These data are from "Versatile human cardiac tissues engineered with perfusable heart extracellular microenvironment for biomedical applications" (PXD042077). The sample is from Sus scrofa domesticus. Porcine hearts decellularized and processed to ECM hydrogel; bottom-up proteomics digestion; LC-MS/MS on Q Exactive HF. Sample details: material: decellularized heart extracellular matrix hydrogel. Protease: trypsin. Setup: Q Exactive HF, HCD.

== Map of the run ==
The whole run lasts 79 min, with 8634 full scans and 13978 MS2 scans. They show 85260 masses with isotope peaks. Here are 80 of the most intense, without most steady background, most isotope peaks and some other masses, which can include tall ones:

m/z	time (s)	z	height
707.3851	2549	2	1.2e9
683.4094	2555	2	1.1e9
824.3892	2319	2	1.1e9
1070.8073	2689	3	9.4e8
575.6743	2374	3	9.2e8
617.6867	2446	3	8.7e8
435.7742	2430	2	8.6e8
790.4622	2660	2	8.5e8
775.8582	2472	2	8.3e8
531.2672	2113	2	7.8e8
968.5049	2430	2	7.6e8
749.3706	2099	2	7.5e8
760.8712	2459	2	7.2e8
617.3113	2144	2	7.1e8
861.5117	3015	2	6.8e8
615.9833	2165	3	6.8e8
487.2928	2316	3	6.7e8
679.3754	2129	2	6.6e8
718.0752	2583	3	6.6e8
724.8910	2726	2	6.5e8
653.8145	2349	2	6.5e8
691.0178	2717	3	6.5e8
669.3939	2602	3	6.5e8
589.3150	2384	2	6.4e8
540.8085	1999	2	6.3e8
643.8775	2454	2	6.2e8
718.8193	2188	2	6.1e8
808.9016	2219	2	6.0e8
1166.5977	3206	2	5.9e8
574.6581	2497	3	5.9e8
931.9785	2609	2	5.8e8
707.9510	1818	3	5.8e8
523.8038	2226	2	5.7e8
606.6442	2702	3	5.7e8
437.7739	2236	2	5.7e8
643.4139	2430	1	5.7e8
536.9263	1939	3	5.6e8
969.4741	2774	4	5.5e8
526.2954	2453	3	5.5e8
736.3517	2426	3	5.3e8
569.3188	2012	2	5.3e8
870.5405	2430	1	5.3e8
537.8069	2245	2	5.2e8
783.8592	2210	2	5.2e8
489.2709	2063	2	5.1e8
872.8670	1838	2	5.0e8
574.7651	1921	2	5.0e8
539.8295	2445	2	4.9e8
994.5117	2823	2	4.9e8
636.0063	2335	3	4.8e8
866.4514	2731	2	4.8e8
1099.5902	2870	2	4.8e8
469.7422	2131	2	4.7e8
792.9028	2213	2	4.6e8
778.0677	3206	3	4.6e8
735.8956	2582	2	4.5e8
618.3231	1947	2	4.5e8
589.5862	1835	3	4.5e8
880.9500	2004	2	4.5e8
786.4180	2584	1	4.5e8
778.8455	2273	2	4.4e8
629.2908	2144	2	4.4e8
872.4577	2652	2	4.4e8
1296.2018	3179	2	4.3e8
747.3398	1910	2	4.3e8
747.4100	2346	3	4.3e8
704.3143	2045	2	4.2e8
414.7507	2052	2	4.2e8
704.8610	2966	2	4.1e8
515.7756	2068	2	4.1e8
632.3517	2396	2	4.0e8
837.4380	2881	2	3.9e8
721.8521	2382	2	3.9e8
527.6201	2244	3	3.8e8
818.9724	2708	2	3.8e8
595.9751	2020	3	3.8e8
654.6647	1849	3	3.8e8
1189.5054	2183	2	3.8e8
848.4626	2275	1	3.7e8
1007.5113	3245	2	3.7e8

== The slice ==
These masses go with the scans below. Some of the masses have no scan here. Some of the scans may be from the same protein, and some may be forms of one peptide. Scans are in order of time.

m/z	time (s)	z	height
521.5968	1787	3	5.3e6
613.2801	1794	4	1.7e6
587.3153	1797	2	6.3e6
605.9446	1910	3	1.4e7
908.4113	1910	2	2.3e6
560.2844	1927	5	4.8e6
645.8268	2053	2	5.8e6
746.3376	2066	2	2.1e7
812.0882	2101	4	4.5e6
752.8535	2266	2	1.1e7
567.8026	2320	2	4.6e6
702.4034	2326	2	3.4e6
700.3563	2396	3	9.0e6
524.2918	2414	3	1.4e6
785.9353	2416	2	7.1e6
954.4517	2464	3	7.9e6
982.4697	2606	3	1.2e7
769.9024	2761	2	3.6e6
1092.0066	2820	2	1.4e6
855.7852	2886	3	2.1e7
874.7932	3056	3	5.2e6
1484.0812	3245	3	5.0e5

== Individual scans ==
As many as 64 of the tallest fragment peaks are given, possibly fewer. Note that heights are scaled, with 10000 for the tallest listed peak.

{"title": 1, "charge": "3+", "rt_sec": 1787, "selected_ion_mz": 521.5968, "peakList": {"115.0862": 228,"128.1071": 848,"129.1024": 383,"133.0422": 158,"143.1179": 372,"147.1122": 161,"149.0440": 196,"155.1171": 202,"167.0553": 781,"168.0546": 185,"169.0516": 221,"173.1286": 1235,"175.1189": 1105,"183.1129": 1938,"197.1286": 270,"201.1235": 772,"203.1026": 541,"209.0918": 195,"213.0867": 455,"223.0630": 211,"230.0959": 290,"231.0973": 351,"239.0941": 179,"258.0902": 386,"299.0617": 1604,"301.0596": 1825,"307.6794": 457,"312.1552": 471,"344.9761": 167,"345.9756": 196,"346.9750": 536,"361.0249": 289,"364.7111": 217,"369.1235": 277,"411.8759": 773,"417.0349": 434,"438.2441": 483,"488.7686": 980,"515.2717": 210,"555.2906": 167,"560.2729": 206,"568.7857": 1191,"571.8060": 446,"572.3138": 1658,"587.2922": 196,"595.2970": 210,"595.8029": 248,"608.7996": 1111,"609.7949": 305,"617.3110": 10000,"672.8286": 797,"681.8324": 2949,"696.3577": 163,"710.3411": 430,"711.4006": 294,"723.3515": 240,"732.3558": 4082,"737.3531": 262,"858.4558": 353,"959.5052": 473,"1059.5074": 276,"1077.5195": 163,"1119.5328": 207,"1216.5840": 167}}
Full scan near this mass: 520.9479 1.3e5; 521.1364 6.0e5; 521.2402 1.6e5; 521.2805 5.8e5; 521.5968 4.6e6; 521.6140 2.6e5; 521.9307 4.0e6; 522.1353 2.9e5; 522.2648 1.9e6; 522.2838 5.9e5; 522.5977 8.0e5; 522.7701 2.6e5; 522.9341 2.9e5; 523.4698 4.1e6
Proposed peptide: VTEPC(cam)TFRPTAQR [99%]
From: Laminin subunit alpha-5 (A0A480MW82)
Interpreted peaks: 133.04 -> immonium C(cam), 173.13 -> a2, 175.12 -> y1, 183.11 -> b2-H2O, 201.12 -> b2, 203.10 -> internal-TE-CO, 213.09 -> internal-TE-H2O, 230.10 -> internal-PC(cam)-CO, 231.10 -> internal-TE, 258.09 -> internal-PC(cam), 312.16 -> b3-H2O, 364.71 -> y6++, 411.88 -> y10+++, 438.24 -> y7++, 488.77 -> y8++, 555.29 -> y5-NH3, 560.27 -> y9-NH3++, 568.79 -> y9++, 572.31 -> y5, 608.80 -> y10-NH3++, 617.31 -> y10++, 672.83 -> y11-H2O++, 681.83 -> y11++, 723.35 -> y12-H2O++, 732.36 -> y12++, 858.46 -> y7-NH3, 959.51 -> y8-NH3, 1119.53 -> y9-NH3, 1216.58 -> y10-NH3

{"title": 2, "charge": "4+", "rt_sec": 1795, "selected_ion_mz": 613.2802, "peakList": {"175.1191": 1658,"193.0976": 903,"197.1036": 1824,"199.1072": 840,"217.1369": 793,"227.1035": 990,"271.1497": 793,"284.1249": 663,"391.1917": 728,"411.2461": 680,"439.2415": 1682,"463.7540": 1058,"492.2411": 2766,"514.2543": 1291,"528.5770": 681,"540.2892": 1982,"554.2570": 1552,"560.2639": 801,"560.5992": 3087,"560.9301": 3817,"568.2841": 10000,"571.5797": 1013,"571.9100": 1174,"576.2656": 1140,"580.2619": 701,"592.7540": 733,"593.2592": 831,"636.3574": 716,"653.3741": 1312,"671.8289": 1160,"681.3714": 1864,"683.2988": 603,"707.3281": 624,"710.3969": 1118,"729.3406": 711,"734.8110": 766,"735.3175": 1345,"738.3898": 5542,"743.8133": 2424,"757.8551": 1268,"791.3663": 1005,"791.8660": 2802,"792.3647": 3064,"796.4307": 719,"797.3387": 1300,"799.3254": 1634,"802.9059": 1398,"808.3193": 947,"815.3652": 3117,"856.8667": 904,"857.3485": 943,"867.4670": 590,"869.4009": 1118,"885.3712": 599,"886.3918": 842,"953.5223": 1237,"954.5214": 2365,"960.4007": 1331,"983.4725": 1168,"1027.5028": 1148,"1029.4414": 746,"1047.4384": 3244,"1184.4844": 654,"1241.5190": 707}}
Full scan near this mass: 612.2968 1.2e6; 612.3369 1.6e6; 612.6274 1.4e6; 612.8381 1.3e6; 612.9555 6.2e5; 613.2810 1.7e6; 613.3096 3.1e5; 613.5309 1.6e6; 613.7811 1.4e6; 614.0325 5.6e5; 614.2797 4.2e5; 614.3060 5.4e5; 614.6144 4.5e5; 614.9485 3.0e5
Proposed peptide: unidentified

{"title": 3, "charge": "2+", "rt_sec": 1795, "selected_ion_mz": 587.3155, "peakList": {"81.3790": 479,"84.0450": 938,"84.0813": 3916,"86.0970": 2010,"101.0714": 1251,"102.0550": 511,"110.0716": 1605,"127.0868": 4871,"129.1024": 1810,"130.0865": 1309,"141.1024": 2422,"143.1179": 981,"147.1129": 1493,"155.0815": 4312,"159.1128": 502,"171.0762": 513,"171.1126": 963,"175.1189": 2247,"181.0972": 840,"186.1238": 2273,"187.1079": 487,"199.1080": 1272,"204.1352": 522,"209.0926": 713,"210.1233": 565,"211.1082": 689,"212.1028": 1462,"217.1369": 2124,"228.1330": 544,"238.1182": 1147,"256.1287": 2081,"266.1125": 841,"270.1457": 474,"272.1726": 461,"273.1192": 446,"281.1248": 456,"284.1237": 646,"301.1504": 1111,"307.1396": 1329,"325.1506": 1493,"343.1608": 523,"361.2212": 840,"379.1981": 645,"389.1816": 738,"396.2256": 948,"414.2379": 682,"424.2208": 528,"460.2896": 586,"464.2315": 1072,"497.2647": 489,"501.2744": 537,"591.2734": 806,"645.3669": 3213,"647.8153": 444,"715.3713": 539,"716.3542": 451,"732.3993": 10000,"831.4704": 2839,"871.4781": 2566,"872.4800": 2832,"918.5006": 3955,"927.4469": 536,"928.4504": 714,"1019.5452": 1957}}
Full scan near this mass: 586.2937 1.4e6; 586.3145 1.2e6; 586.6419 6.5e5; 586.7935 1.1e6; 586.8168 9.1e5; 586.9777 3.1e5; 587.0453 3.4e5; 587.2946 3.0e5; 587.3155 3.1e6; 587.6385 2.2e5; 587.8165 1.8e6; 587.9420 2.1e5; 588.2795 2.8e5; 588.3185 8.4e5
Proposed peptide: GPTSVSGQVSVR [99%]
From: Laminin subunit alpha-5 (A0A480MW82)
Interpreted peaks: 84.05 -> immonium Q-NH3, 101.07 -> immonium Q, 127.09 -> a2, 155.08 -> b2, 159.11 -> internal-SV-CO, 171.11 -> internal-PT-CO, 175.12 -> y1, 181.10 -> internal-PT-H2O, 187.11 -> internal-SV, 199.11 -> internal-PT, 228.13 -> a3, 238.12 -> b3-H2O, 256.13 -> b3, 273.12 -> internal-SGQ, 325.15 -> b4-H2O, 343.16 -> b4, 361.22 -> y3, 414.24 -> internal-QVSV, 424.22 -> b5-H2O, 460.29 -> y4, 501.27 -> y10-H2O++, 645.37 -> y6, 715.37 -> y7-NH3, 732.40 -> y7, 831.47 -> y8, 918.50 -> y9, 1019.55 -> y10

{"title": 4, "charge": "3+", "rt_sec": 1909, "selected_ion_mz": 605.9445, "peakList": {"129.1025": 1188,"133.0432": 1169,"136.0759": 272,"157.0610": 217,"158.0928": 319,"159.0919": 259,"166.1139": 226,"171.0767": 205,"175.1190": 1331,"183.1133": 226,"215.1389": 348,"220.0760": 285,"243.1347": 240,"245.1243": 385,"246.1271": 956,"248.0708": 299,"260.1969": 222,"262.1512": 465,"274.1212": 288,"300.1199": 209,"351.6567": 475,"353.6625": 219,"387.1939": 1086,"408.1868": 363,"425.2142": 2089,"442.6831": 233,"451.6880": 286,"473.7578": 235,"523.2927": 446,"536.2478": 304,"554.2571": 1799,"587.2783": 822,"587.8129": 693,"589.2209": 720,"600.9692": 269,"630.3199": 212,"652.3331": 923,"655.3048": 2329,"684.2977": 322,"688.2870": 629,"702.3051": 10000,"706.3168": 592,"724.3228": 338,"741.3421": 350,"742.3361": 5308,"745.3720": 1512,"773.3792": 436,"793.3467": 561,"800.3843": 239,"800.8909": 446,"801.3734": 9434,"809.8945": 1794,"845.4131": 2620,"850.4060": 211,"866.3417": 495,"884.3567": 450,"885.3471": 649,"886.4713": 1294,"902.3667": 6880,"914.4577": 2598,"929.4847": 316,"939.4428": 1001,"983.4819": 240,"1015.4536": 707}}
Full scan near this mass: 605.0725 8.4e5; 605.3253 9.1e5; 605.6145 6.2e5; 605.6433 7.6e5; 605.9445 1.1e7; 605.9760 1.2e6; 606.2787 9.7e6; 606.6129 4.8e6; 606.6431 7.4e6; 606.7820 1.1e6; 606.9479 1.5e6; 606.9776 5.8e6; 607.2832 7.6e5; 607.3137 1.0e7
Proposed peptide: ISRDDDVIC(cam)STEYSR [99%]
From: Laminin subunit alpha-5 (A0A480MW82)
Interpreted peaks: 133.04 -> immonium C(cam), 136.08 -> immonium Y, 158.09 -> y1-NH3, 175.12 -> y1, 183.11 -> b2-H2O, 220.08 -> internal-C(cam)S-CO, 245.12 -> y2-NH3, 246.13 -> internal-IC(cam)-CO, 248.07 -> internal-C(cam)S, 262.15 -> y2, 274.12 -> internal-IC(cam), 351.66 -> b6++, 408.19 -> y3-NH3, 425.21 -> y3, 442.68 -> y7-H2O++, 451.69 -> y7++, 536.25 -> y4-H2O, 554.26 -> y4, 587.28 -> b5, 655.30 -> y5, 684.30 -> b6-H2O, 702.31 -> b6, 724.32 -> y6-H2O, 742.34 -> y6, 773.38 -> a7, 801.37 -> b7, 884.36 -> y7-H2O, 885.35 -> y7-NH3, 902.37 -> y7, 914.46 -> b8, 1015.45 -> y8

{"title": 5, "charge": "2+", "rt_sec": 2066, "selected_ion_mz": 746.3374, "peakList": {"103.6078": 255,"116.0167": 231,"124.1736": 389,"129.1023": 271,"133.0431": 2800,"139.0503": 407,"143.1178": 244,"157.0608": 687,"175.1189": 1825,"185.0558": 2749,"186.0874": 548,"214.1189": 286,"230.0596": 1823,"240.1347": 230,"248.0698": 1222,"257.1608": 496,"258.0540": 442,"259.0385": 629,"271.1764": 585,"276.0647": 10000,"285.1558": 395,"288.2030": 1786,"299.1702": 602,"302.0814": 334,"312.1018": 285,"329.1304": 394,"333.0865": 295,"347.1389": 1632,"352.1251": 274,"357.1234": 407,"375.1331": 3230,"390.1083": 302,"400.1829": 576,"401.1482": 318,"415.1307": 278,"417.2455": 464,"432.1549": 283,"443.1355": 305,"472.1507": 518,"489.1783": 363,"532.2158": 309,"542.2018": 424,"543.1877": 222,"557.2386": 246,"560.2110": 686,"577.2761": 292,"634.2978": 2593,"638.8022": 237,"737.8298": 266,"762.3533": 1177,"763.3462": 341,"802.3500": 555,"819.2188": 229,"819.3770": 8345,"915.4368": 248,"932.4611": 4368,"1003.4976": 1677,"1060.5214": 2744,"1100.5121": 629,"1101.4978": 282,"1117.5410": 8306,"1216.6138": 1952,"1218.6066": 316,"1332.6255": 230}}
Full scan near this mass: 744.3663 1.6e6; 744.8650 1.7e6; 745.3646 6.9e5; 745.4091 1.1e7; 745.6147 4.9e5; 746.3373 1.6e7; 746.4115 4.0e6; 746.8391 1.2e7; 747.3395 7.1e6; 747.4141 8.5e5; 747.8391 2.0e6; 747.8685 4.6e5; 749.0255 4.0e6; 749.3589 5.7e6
Proposed peptide: C(cam)DVGGALGQGC(cam)ELR [99%]
From: Laminin subunit alpha-5 (A0A480MW82)
Interpreted peaks: 133.04 -> a1, 175.12 -> y1, 186.09 -> internal-GQ, 214.12 -> internal-VGG, 248.07 -> a2, 258.05 -> b2-H2O, 271.18 -> y2-NH3, 276.06 -> b2, 285.16 -> internal-VGGA, 288.20 -> y2, 299.17 -> internal-LGQ, 347.14 -> a3, 357.12 -> b3-H2O, 375.13 -> b3, 417.25 -> y3, 432.15 -> b4, 489.18 -> b5, 532.22 -> a6, 542.20 -> b6-H2O, 560.21 -> b6, 577.28 -> y4, 634.30 -> y5, 737.83 -> prec-NH3++, 762.35 -> y6, 802.35 -> y7-NH3, 819.38 -> y7, 915.44 -> y8-NH3, 932.46 -> y8, 1003.50 -> y9, 1060.52 -> y10, 1100.51 -> y11-NH3, 1117.54 -> y11, 1216.61 -> y12

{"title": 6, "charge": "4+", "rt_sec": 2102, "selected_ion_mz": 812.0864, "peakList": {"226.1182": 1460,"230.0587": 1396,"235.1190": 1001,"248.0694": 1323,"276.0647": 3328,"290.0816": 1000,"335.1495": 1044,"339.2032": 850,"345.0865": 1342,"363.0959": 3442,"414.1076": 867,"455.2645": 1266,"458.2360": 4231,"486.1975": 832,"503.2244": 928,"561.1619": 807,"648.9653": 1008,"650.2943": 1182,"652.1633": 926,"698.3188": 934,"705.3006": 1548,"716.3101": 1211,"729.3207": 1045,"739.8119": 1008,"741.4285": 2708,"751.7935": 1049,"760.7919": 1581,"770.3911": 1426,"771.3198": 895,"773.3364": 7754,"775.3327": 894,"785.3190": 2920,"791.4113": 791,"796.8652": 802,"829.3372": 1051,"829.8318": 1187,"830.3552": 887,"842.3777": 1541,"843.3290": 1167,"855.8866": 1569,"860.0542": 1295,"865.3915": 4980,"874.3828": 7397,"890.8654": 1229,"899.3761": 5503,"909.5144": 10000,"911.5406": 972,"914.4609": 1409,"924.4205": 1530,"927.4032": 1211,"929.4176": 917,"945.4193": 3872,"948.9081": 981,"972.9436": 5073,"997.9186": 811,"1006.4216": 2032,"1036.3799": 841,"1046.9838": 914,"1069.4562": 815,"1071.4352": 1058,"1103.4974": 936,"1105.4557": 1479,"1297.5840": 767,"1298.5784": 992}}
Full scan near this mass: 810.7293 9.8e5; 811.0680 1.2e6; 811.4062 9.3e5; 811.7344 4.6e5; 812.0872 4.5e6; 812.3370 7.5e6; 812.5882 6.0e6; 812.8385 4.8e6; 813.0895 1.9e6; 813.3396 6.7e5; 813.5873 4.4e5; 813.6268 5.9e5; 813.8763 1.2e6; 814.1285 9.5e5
Proposed peptide: C(cam)DSC(cam)EPGAYNFPHC(cam)EAGSC(cam)HPAGLIPADR [90%]
From: Laminin subunit alpha-5 (A0A480MW82)
Interpreted peaks: 226.12 -> internal-PGA, 248.07 -> a2, 276.06 -> b2, 339.20 -> internal-PAGL, 345.09 -> b3-H2O, 363.10 -> b3, 455.26 -> y9++, 458.24 -> y4, 503.22 -> internal-PGAYN, 648.97 -> y18+++, 650.29 -> internal-PGAYNF, 652.16 -> b5, 741.43 -> y7, 855.89 -> y16++, 865.39 -> y24+++, 909.51 -> y9, 924.42 -> y17++, 972.94 -> y18++, 1103.50 -> y20++, 1297.58 -> y24++

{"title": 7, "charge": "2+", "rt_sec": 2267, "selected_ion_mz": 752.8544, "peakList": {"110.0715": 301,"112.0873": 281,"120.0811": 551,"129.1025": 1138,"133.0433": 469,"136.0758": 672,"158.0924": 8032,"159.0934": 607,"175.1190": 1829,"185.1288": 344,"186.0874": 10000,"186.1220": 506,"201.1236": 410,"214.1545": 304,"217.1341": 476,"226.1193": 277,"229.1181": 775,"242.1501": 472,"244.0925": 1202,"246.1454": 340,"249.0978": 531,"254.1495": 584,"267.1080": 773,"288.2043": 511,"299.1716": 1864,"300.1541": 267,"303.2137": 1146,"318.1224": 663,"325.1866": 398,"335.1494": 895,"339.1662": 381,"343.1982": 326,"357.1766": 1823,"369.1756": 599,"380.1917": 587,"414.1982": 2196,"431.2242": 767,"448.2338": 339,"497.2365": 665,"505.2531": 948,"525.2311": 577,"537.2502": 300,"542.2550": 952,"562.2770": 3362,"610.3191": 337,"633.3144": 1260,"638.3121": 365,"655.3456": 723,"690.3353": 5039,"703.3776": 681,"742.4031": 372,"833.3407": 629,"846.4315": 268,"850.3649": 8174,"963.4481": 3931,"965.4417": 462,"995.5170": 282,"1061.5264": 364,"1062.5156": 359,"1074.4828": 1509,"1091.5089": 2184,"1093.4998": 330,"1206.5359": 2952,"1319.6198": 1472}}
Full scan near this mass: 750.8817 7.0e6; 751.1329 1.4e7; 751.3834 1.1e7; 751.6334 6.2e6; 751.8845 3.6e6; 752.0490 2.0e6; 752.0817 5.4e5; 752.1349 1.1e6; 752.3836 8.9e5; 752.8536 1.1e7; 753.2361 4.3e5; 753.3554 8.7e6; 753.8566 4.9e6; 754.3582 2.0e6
Proposed peptide: (cam)-GALDQLC(cam)GAGGLC(cam)R [70%]; alternatively anything else [30%]
From: Laminin subunit alpha-5 (A0A480MW82), if the peptide is right
Interpreted peaks: 112.09 -> immonium R-NH3, 133.04 -> immonium C(cam), 158.09 -> a2, 175.12 -> y1, 185.13 -> internal-AL, 186.09 -> b2, 201.12 -> internal-LD-CO, 214.15 -> internal-QL-CO, 229.12 -> internal-LD, 242.15 -> internal-QL, 244.09 -> internal-DQ, 299.17 -> b3, 300.15 -> internal-ALD, 318.12 -> y2-NH3, 335.15 -> y2, 357.18 -> internal-LDQ, 414.20 -> b4, 448.23 -> y3, 505.25 -> y4, 525.23 -> b5-NH3, 542.26 -> b5, 562.28 -> y5, 633.31 -> y6, 638.31 -> b6-NH3, 655.35 -> b6, 690.34 -> y7, 833.34 -> y8-NH3, 850.36 -> y8, 963.45 -> y9, 1074.48 -> y10-NH3, 1091.51 -> y10, 1206.54 -> y11, 1319.62 -> y12

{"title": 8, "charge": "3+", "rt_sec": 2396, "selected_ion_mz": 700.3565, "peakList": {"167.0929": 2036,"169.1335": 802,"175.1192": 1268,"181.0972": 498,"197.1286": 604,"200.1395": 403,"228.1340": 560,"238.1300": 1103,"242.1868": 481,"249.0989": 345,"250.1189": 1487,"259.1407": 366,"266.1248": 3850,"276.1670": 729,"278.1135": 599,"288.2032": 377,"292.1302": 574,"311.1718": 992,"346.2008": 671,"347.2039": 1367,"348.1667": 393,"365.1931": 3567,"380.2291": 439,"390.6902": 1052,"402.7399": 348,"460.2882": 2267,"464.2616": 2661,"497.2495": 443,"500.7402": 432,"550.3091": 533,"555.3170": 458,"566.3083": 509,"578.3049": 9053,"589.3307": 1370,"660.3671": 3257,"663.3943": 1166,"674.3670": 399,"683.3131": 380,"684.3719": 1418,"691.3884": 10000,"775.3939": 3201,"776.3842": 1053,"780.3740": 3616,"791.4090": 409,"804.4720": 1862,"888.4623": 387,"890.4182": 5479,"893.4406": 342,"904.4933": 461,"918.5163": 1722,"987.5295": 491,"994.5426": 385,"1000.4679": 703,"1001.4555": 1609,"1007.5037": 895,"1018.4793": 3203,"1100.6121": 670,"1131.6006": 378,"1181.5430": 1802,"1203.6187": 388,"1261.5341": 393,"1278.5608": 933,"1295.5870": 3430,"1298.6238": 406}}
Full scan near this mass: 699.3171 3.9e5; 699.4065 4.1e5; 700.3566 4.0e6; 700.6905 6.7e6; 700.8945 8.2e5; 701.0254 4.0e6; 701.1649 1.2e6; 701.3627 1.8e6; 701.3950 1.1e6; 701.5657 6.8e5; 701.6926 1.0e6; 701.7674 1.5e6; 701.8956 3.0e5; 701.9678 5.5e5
Proposed peptide: (cam)-HAVVNLINYQDDAELATR [60%]; alternatively H(cam)AVVNLINYQDDAELATR [15%]; alternatively anything else [25%]
From: Catenin beta 1 (CTNNB1, F6QAP1), if the peptide is right
Interpreted peaks under the best match: 167.09 -> a1, 175.12 -> y1, 200.14 -> internal-NL-CO, 228.13 -> internal-NL, 238.13 -> a2, 250.12 -> internal-NY-CO, 259.14 -> y2-NH3, 266.12 -> b2, 276.17 -> y2, 278.11 -> internal-NY, 292.13 -> internal-YQ, 346.20 -> b6++, 347.20 -> y3, 365.19 -> b3, 402.74 -> b7++, 460.29 -> y4, 464.26 -> b4, 500.74 -> y9-H2O++, 550.31 -> a5, 578.30 -> b5, 589.33 -> y5, 660.37 -> y6, 663.39 -> a6, 674.37 -> b6-NH3, 691.39 -> b6, 775.39 -> y7, 804.47 -> b7, 890.42 -> y8, 918.52 -> b8, 1000.47 -> y9-H2O, 1001.46 -> y9-NH3, 1018.48 -> y9, 1181.54 -> y10, 1278.56 -> y11-NH3, 1295.59 -> y11

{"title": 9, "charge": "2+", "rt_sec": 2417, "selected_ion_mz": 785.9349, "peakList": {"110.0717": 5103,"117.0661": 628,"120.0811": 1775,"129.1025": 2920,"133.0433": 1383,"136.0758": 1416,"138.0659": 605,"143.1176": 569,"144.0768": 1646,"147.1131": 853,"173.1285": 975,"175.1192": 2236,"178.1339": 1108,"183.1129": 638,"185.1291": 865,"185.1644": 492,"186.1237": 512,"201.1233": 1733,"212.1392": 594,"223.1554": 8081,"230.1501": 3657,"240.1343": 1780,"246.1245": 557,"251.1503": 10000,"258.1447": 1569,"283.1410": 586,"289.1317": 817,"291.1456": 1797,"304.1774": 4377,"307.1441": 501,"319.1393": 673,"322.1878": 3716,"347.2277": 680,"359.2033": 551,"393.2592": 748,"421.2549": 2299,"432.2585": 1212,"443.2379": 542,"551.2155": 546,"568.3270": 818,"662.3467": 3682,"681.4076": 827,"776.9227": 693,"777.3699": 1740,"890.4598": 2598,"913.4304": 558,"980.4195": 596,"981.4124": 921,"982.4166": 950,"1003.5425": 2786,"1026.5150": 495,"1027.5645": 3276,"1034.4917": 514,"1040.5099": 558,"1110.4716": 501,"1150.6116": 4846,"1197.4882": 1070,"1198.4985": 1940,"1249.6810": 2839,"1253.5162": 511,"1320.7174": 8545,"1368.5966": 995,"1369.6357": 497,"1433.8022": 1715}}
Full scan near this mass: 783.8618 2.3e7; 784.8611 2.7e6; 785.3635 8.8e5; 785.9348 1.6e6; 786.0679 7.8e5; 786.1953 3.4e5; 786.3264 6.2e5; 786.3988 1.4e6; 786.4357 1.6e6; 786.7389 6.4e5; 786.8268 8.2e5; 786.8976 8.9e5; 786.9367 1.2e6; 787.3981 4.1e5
Proposed peptide: HLAVFLLDTEASVR [99%]
From: Laminin subunit alpha-5 (A0A480MW82)
Interpreted peaks: 110.07 -> immonium H, 120.08 -> immonium F, 175.12 -> y1, 185.13 -> internal-LA, 223.16 -> a2, 240.13 -> internal-ASV-H2O, 251.15 -> b2, 258.14 -> internal-ASV, 304.18 -> b3-H2O, 322.19 -> b3, 393.26 -> a4, 421.25 -> b4, 432.26 -> y4, 568.33 -> b5, 662.35 -> y6, 681.41 -> b6, 776.92 -> prec-H2O++, 777.37 -> y7, 890.46 -> y8, 1003.54 -> y9, 1150.61 -> y10, 1249.68 -> y11, 1320.72 -> y12, 1433.80 -> y13

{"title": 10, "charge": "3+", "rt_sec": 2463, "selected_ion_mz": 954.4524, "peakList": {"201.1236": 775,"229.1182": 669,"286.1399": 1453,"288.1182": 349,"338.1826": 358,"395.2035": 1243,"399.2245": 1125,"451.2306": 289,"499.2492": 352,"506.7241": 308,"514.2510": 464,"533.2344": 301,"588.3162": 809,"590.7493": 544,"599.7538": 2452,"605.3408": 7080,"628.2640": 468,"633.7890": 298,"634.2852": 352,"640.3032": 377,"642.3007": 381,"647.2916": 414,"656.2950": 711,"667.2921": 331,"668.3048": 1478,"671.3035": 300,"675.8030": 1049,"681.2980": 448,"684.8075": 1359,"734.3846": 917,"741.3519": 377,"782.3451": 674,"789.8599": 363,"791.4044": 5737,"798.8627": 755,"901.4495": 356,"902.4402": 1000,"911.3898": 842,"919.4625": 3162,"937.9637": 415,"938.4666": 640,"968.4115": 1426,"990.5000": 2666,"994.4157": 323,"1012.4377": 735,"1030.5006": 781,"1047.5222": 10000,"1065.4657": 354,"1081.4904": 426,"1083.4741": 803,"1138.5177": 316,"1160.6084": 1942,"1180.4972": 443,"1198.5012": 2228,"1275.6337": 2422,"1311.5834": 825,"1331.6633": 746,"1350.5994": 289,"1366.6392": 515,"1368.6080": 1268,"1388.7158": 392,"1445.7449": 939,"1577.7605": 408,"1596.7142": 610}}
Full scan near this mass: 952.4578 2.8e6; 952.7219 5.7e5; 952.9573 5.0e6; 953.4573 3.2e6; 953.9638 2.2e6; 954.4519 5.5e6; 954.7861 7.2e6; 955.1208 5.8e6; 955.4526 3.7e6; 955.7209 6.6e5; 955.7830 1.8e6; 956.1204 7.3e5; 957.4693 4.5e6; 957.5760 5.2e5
Proposed peptide: (cam)-TEPMAWNETADLGLDIGAQGEPLGYR [70%]; alternatively anything else [30%]
From: Catenin beta 1 (CTNNB1, F6QAP1), if the peptide is right
Interpreted peaks: 201.12 -> internal-DL-CO, 229.12 -> internal-DL, 286.14 -> internal-DLG, 288.12 -> b2, 338.18 -> y2, 395.20 -> y3, 399.22 -> internal-DLGL, 451.23 -> y8-H2O++, 588.32 -> y5-NH3, 605.34 -> y5, 734.38 -> y6, 791.40 -> y7, 901.45 -> y8-H2O, 902.44 -> y8-NH3, 919.46 -> y8, 990.50 -> y9, 1030.50 -> y10-NH3, 1047.52 -> y10, 1160.61 -> y11, 1275.63 -> y12, 1388.72 -> y13, 1445.74 -> y14

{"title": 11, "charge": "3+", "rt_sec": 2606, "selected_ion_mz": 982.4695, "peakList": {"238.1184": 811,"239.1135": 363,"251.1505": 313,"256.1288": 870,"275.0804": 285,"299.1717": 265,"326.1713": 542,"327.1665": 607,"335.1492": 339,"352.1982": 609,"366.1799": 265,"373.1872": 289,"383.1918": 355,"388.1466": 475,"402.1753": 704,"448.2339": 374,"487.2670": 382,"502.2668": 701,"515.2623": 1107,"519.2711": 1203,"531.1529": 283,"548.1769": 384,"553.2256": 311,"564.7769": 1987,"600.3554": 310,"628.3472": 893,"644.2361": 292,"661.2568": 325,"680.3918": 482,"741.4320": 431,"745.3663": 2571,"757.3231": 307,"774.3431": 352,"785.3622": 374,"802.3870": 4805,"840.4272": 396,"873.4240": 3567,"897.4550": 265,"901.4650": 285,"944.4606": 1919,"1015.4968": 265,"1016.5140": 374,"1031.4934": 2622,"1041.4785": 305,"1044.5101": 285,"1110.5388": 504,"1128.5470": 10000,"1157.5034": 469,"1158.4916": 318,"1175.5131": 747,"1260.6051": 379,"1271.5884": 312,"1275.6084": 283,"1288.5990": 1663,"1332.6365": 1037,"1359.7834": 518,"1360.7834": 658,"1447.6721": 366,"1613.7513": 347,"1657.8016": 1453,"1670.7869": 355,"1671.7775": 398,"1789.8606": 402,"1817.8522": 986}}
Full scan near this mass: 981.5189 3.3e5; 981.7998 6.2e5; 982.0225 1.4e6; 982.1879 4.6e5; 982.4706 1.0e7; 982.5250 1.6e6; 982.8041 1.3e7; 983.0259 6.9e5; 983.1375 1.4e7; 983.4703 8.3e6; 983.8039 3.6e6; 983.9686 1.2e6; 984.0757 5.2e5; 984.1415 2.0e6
Proposed peptide: SGENC(cam)LLYTHLPLDGFPSAAGPEALC(cam)R [99%]
From: Laminin subunit alpha-5 (A0A480MW82)
Interpreted peaks: 238.12 -> internal-PSA-H2O, 239.11 -> internal-TH, 251.15 -> internal-HL, 256.13 -> internal-PSA, 275.08 -> internal-NC(cam), 326.17 -> internal-PLD, 327.17 -> internal-PSAA, 335.15 -> y2, 352.20 -> internal-THL, 373.19 -> y6++, 383.19 -> internal-PLDG, 388.15 -> b4, 402.18 -> internal-YTH, 448.23 -> y3, 515.26 -> internal-LYTH, 519.27 -> y4, 531.15 -> b5-NH3, 548.18 -> b5, 564.78 -> y11++, 644.24 -> b6-NH3, 661.26 -> b6, 745.37 -> y6, 757.32 -> b7-NH3, 774.34 -> b7, 785.36 -> y7-NH3, 802.39 -> y7, 873.42 -> y8, 944.46 -> y9, 1031.49 -> y10, 1110.54 -> y11-H2O, 1128.55 -> y11, 1157.50 -> b10-H2O, 1158.49 -> b10-NH3, 1175.51 -> b10, 1260.61 -> a11, 1275.61 -> y12, 1288.60 -> b11, 1332.64 -> y13, 1447.67 -> y14, 1613.75 -> b14, 1657.80 -> y16, 1670.79 -> b15, 1671.78 -> b15 isotope, 1789.86 -> a16, 1817.85 -> b16

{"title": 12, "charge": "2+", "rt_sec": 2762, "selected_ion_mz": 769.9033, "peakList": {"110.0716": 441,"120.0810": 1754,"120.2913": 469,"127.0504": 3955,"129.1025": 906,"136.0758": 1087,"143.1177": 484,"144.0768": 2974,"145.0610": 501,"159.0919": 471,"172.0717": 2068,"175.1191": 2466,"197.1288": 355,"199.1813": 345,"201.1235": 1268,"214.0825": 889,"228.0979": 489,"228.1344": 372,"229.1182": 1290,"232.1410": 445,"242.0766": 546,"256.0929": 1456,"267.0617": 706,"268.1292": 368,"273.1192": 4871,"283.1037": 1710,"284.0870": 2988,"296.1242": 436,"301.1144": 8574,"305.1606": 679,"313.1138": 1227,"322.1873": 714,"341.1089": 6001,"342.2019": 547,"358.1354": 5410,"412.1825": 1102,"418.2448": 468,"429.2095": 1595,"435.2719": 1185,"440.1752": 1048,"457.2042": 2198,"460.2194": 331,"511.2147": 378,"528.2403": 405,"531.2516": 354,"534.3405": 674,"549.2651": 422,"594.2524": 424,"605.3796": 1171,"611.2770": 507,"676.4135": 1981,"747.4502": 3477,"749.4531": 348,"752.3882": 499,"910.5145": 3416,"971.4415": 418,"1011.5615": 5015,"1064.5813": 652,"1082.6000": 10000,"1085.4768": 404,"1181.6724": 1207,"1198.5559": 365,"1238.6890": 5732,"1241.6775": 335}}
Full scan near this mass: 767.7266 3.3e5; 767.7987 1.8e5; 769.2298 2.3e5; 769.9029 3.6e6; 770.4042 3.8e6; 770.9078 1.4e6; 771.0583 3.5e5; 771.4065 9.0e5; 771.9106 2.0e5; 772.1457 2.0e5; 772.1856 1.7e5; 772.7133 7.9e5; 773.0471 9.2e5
Proposed peptide: (cam)-NEGVATYAAAVLFR [55%]; alternatively NE(cam)GVATYAAAVLFR [10%]; alternatively anything else [35%]
From: Catenin beta 1 (CTNNB1, F6QAP1), if the peptide is right
Interpreted peaks under the best match: 120.08 -> immonium F, 136.08 -> immonium Y, 144.08 -> a1, 172.07 -> b1, 175.12 -> y1, 228.13 -> internal-GVA, 273.12 -> a2, 283.10 -> b2-H2O, 284.09 -> b2-NH3, 301.11 -> b2, 305.16 -> y2-NH3, 322.19 -> y2, 341.11 -> b3-NH3, 358.14 -> b3, 418.24 -> y3-NH3, 429.21 -> a4, 435.27 -> y3, 440.18 -> b4-NH3, 457.20 -> b4, 511.21 -> b5-NH3, 528.24 -> b5, 534.34 -> y4, 605.38 -> y5, 611.28 -> b6-H2O, 676.41 -> y6, 747.45 -> y7, 910.51 -> y8, 1011.56 -> y9, 1064.58 -> y10-H2O, 1082.60 -> y10, 1181.67 -> y11, 1238.69 -> y12

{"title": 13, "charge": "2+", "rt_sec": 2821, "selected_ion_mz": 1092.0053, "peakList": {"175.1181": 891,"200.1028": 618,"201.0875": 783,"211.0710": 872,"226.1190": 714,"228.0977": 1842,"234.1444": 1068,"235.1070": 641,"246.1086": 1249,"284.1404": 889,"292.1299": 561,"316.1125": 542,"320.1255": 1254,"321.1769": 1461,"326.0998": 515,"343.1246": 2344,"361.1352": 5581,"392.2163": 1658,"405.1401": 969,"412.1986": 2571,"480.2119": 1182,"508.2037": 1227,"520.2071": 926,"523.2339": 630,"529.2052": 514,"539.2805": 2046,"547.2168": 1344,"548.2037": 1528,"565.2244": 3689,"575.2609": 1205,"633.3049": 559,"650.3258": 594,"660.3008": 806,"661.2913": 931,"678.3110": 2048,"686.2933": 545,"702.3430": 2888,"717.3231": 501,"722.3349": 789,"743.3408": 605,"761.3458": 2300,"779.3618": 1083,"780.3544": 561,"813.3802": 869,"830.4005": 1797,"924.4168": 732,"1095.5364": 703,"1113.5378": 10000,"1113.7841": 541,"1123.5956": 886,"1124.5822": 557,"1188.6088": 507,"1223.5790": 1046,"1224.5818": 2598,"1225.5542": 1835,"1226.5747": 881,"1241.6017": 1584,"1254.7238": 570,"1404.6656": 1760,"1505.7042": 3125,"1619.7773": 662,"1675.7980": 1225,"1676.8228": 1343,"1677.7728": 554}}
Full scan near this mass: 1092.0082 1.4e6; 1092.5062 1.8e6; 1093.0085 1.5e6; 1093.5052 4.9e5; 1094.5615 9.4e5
Proposed peptide: (cam)-STDFGLTYQPWQYFASSK [75%]; alternatively anything else [25%]
From: Laminin subunit alpha-5 (A0A480MW82), if the peptide is right
Interpreted peaks: 226.12 -> internal-QP, 228.10 -> b2-H2O, 234.14 -> y2, 246.11 -> b2, 284.14 -> internal-PW, 292.13 -> internal-YQ, 320.13 -> internal-DFG, 321.18 -> y3, 343.12 -> b3-H2O, 361.14 -> b3, 392.22 -> y4, 412.20 -> internal-QPW, 480.21 -> a4, 508.20 -> b4, 539.28 -> y5, 547.22 -> b5-H2O, 565.22 -> b5, 575.26 -> internal-YQPW, 660.30 -> b6-H2O, 678.31 -> b6, 702.34 -> y6, 722.33 -> internal-PWQYF, 761.35 -> b7-H2O, 779.36 -> b7, 813.38 -> y7-NH3, 830.40 -> y7, 924.42 -> b8-H2O, 1095.54 -> y9-H2O, 1113.54 -> y9, 1223.58 -> y10-H2O, 1224.58 -> y10-NH3, 1241.60 -> y10, 1404.67 -> y11, 1505.70 -> y12, 1675.80 -> y14

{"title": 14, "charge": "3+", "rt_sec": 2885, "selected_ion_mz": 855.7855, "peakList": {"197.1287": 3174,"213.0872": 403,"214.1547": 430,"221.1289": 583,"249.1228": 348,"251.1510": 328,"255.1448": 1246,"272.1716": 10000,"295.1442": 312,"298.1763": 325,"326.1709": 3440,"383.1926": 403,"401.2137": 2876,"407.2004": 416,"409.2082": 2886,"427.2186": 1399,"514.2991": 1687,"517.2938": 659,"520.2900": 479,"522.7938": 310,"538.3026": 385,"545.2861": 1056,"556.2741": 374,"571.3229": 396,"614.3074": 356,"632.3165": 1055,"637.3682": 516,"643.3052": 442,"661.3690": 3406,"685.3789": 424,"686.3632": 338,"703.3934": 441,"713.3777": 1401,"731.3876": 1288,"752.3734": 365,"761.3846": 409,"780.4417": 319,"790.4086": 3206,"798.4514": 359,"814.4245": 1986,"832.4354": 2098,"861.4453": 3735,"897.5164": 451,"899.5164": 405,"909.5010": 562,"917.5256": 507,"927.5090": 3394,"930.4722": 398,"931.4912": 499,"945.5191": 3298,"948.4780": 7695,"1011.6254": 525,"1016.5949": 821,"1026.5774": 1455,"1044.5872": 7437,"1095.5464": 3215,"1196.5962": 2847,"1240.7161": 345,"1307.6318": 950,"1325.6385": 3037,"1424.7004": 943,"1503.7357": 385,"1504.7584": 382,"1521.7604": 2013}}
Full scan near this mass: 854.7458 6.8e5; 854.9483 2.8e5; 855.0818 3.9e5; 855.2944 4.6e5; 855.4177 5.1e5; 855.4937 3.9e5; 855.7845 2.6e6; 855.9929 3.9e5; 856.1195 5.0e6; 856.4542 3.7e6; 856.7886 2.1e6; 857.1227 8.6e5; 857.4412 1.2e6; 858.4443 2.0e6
Proposed peptide: FFLHSVTLVPVETFSAEFLEPR [99%]
From: Laminin subunit alpha-5 (A0A480MW82)
Interpreted peaks: 197.13 -> internal-VP, 221.13 -> internal-TF-CO, 249.12 -> internal-TF, 251.15 -> internal-LH, 255.14 -> y2-NH3, 272.17 -> y2, 295.14 -> b2, 326.17 -> internal-PVE, 401.21 -> y3, 427.22 -> internal-PVET, 514.30 -> y4, 517.29 -> a4, 522.79 -> b9++, 545.29 -> b4, 571.32 -> b10++, 614.31 -> b5-H2O, 632.32 -> b5, 661.37 -> y5, 685.38 -> b12++, 703.39 -> a6, 713.38 -> b6-H2O, 731.39 -> b6, 752.37 -> y13-H2O++, 761.38 -> y13++, 790.41 -> y6, 814.42 -> b7-H2O, 832.44 -> b7, 861.45 -> y7, 917.53 -> a8, 927.51 -> b8-H2O, 930.47 -> y8-H2O, 945.52 -> b8, 948.48 -> y8, 1016.59 -> a9, 1026.58 -> b9-H2O, 1044.59 -> b9, 1095.55 -> y9, 1196.60 -> y10, 1240.72 -> b11, 1307.63 -> y11-H2O, 1325.64 -> y11, 1424.70 -> y12, 1503.74 -> y13-H2O, 1521.76 -> y13

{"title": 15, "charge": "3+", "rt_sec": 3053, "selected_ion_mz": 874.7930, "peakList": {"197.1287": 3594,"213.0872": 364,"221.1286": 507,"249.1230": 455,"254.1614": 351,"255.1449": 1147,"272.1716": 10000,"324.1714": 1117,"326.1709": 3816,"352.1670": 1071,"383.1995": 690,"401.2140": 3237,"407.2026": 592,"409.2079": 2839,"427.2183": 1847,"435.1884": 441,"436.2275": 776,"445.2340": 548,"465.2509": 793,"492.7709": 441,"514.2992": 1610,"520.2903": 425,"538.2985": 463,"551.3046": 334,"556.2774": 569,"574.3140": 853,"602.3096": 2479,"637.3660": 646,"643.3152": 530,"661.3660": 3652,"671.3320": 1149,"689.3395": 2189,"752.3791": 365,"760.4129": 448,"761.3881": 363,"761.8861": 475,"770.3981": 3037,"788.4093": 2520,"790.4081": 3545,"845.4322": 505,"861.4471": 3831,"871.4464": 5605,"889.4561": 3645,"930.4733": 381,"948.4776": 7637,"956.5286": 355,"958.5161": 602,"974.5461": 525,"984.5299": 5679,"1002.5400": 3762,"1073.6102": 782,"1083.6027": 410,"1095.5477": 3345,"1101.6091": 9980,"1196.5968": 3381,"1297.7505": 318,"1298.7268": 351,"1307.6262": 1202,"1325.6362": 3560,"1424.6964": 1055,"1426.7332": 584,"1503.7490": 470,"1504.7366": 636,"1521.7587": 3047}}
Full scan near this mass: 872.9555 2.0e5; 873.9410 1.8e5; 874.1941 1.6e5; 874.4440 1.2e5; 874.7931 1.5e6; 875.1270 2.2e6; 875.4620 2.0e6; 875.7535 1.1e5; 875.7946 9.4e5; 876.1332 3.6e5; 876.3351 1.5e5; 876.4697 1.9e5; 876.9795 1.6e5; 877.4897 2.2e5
Compared with scan 14, the neutral mass is about 57.02 Da heavier. The peaks in common include that scan's y7, y8, y9, y10, y11, y12, y13 and y13++. Moved by the same mass: scan 14's b2 to 352.17, b4 to 602.31, b5 to 689.34, b6 to 788.41, b7 to 889.46.
Proposed peptide: (cam)-FFLHSVTLVPVETFSAEFLEPR [75%]; alternatively anything else [25%]
From: Laminin subunit alpha-5 (A0A480MW82), if the peptide is right
Interpreted peaks: 197.13 -> internal-VP, 221.13 -> internal-TF-CO, 249.12 -> internal-TF, 254.16 -> y2-H2O, 255.14 -> y2-NH3, 272.17 -> y2, 324.17 -> a2, 326.17 -> internal-PVE, 352.17 -> b2, 383.20 -> y3-H2O, 401.21 -> y3, 427.22 -> internal-PVET, 435.19 -> internal-FSAE, 436.23 -> b7-H2O++, 445.23 -> b7++, 465.25 -> b3, 492.77 -> b8-H2O++, 514.30 -> y4, 551.30 -> b9++, 574.31 -> a4, 602.31 -> b4, 661.37 -> y5, 671.33 -> b5-H2O, 689.34 -> b5, 752.38 -> y13-H2O++, 760.41 -> a6, 761.39 -> y13++, 761.89 -> y13++ isotope, 770.40 -> b6-H2O, 788.41 -> b6, 790.41 -> y6, 861.45 -> y7, 871.45 -> b7-H2O, 889.46 -> b7, 930.47 -> y8-H2O, 948.48 -> y8, 958.52 -> y17-H2O++, 974.55 -> a8, 984.53 -> b8-H2O, 1002.54 -> b8, 1073.61 -> a9, 1083.60 -> b9-H2O, 1095.55 -> y9, 1101.61 -> b9, 1196.60 -> y10, 1307.63 -> y11-H2O, 1325.64 -> y11, 1424.70 -> y12, 1503.75 -> y13-H2O, 1504.74 -> y13-NH3, 1521.76 -> y13

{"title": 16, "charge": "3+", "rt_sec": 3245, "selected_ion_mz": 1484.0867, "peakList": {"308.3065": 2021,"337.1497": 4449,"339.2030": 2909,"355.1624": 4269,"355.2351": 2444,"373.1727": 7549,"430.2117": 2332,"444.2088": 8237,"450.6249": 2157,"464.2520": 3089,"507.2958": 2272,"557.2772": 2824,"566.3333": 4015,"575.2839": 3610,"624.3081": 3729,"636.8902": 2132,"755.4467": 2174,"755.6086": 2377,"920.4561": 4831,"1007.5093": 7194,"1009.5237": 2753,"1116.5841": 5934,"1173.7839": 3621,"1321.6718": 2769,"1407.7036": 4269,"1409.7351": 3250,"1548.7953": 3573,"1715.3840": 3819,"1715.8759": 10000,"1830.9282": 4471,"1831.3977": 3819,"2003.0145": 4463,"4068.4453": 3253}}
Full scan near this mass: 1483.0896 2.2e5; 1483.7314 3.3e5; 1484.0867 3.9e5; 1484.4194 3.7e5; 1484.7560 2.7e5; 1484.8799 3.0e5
Proposed peptide: unassigned

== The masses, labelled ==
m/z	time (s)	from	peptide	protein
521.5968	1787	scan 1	VTEPC(cam)TFRPTAQR	Laminin subunit alpha-5 (A0A480MW82)
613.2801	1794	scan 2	unlabelled	-
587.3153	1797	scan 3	GPTSVSGQVSVR	Laminin subunit alpha-5 (A0A480MW82)
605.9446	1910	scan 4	ISRDDDVIC(cam)STEYSR	Laminin subunit alpha-5 (A0A480MW82)
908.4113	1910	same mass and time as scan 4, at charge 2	ISRDDDVIC(cam)STEYSR	Laminin subunit alpha-5 (A0A480MW82)
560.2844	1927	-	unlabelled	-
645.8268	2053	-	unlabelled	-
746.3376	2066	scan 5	C(cam)DVGGALGQGC(cam)ELR	Laminin subunit alpha-5 (A0A480MW82)
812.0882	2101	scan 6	C(cam)DSC(cam)EPGAYNFPHC(cam)EAGSC(cam)HPAGLIPADR	Laminin subunit alpha-5 (A0A480MW82)
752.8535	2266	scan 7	(cam)-GALDQLC(cam)GAGGLC(cam)R (uncertain)	Laminin subunit alpha-5 (A0A480MW82), if the peptide is right
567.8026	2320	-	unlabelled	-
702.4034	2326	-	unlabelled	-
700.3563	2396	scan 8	(cam)-HAVVNLINYQDDAELATR (uncertain)	CTNNB1, if the peptide is right
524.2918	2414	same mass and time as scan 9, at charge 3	HLAVFLLDTEASVR	Laminin subunit alpha-5 (A0A480MW82)
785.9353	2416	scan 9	HLAVFLLDTEASVR	Laminin subunit alpha-5 (A0A480MW82)
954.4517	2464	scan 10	(cam)-TEPMAWNETADLGLDIGAQGEPLGYR (uncertain)	CTNNB1, if the peptide is right
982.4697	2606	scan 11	SGENC(cam)LLYTHLPLDGFPSAAGPEALC(cam)R	Laminin subunit alpha-5 (A0A480MW82)
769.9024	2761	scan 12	(cam)-NEGVATYAAAVLFR (uncertain)	CTNNB1, if the peptide is right
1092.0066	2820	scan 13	(cam)-STDFGLTYQPWQYFASSK (uncertain)	Laminin subunit alpha-5 (A0A480MW82), if the peptide is right
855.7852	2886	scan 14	FFLHSVTLVPVETFSAEFLEPR	Laminin subunit alpha-5 (A0A480MW82)
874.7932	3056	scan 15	(cam)-FFLHSVTLVPVETFSAEFLEPR (uncertain)	Laminin subunit alpha-5 (A0A480MW82), if the peptide is right
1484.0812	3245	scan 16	unlabelled	-

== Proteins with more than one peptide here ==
- Scans 1, 3, 4, 5, 6, 9, 11 and 14: 8 peptides of Laminin subunit alpha-5 (A0A480MW82). These scans cover residues 206-220, 706-734, 828-841, 935-946, 1024-1063, 1158-1171 and 1179-1200 of its 3695 residues. Scans 7, 13 and 15 may belong here too.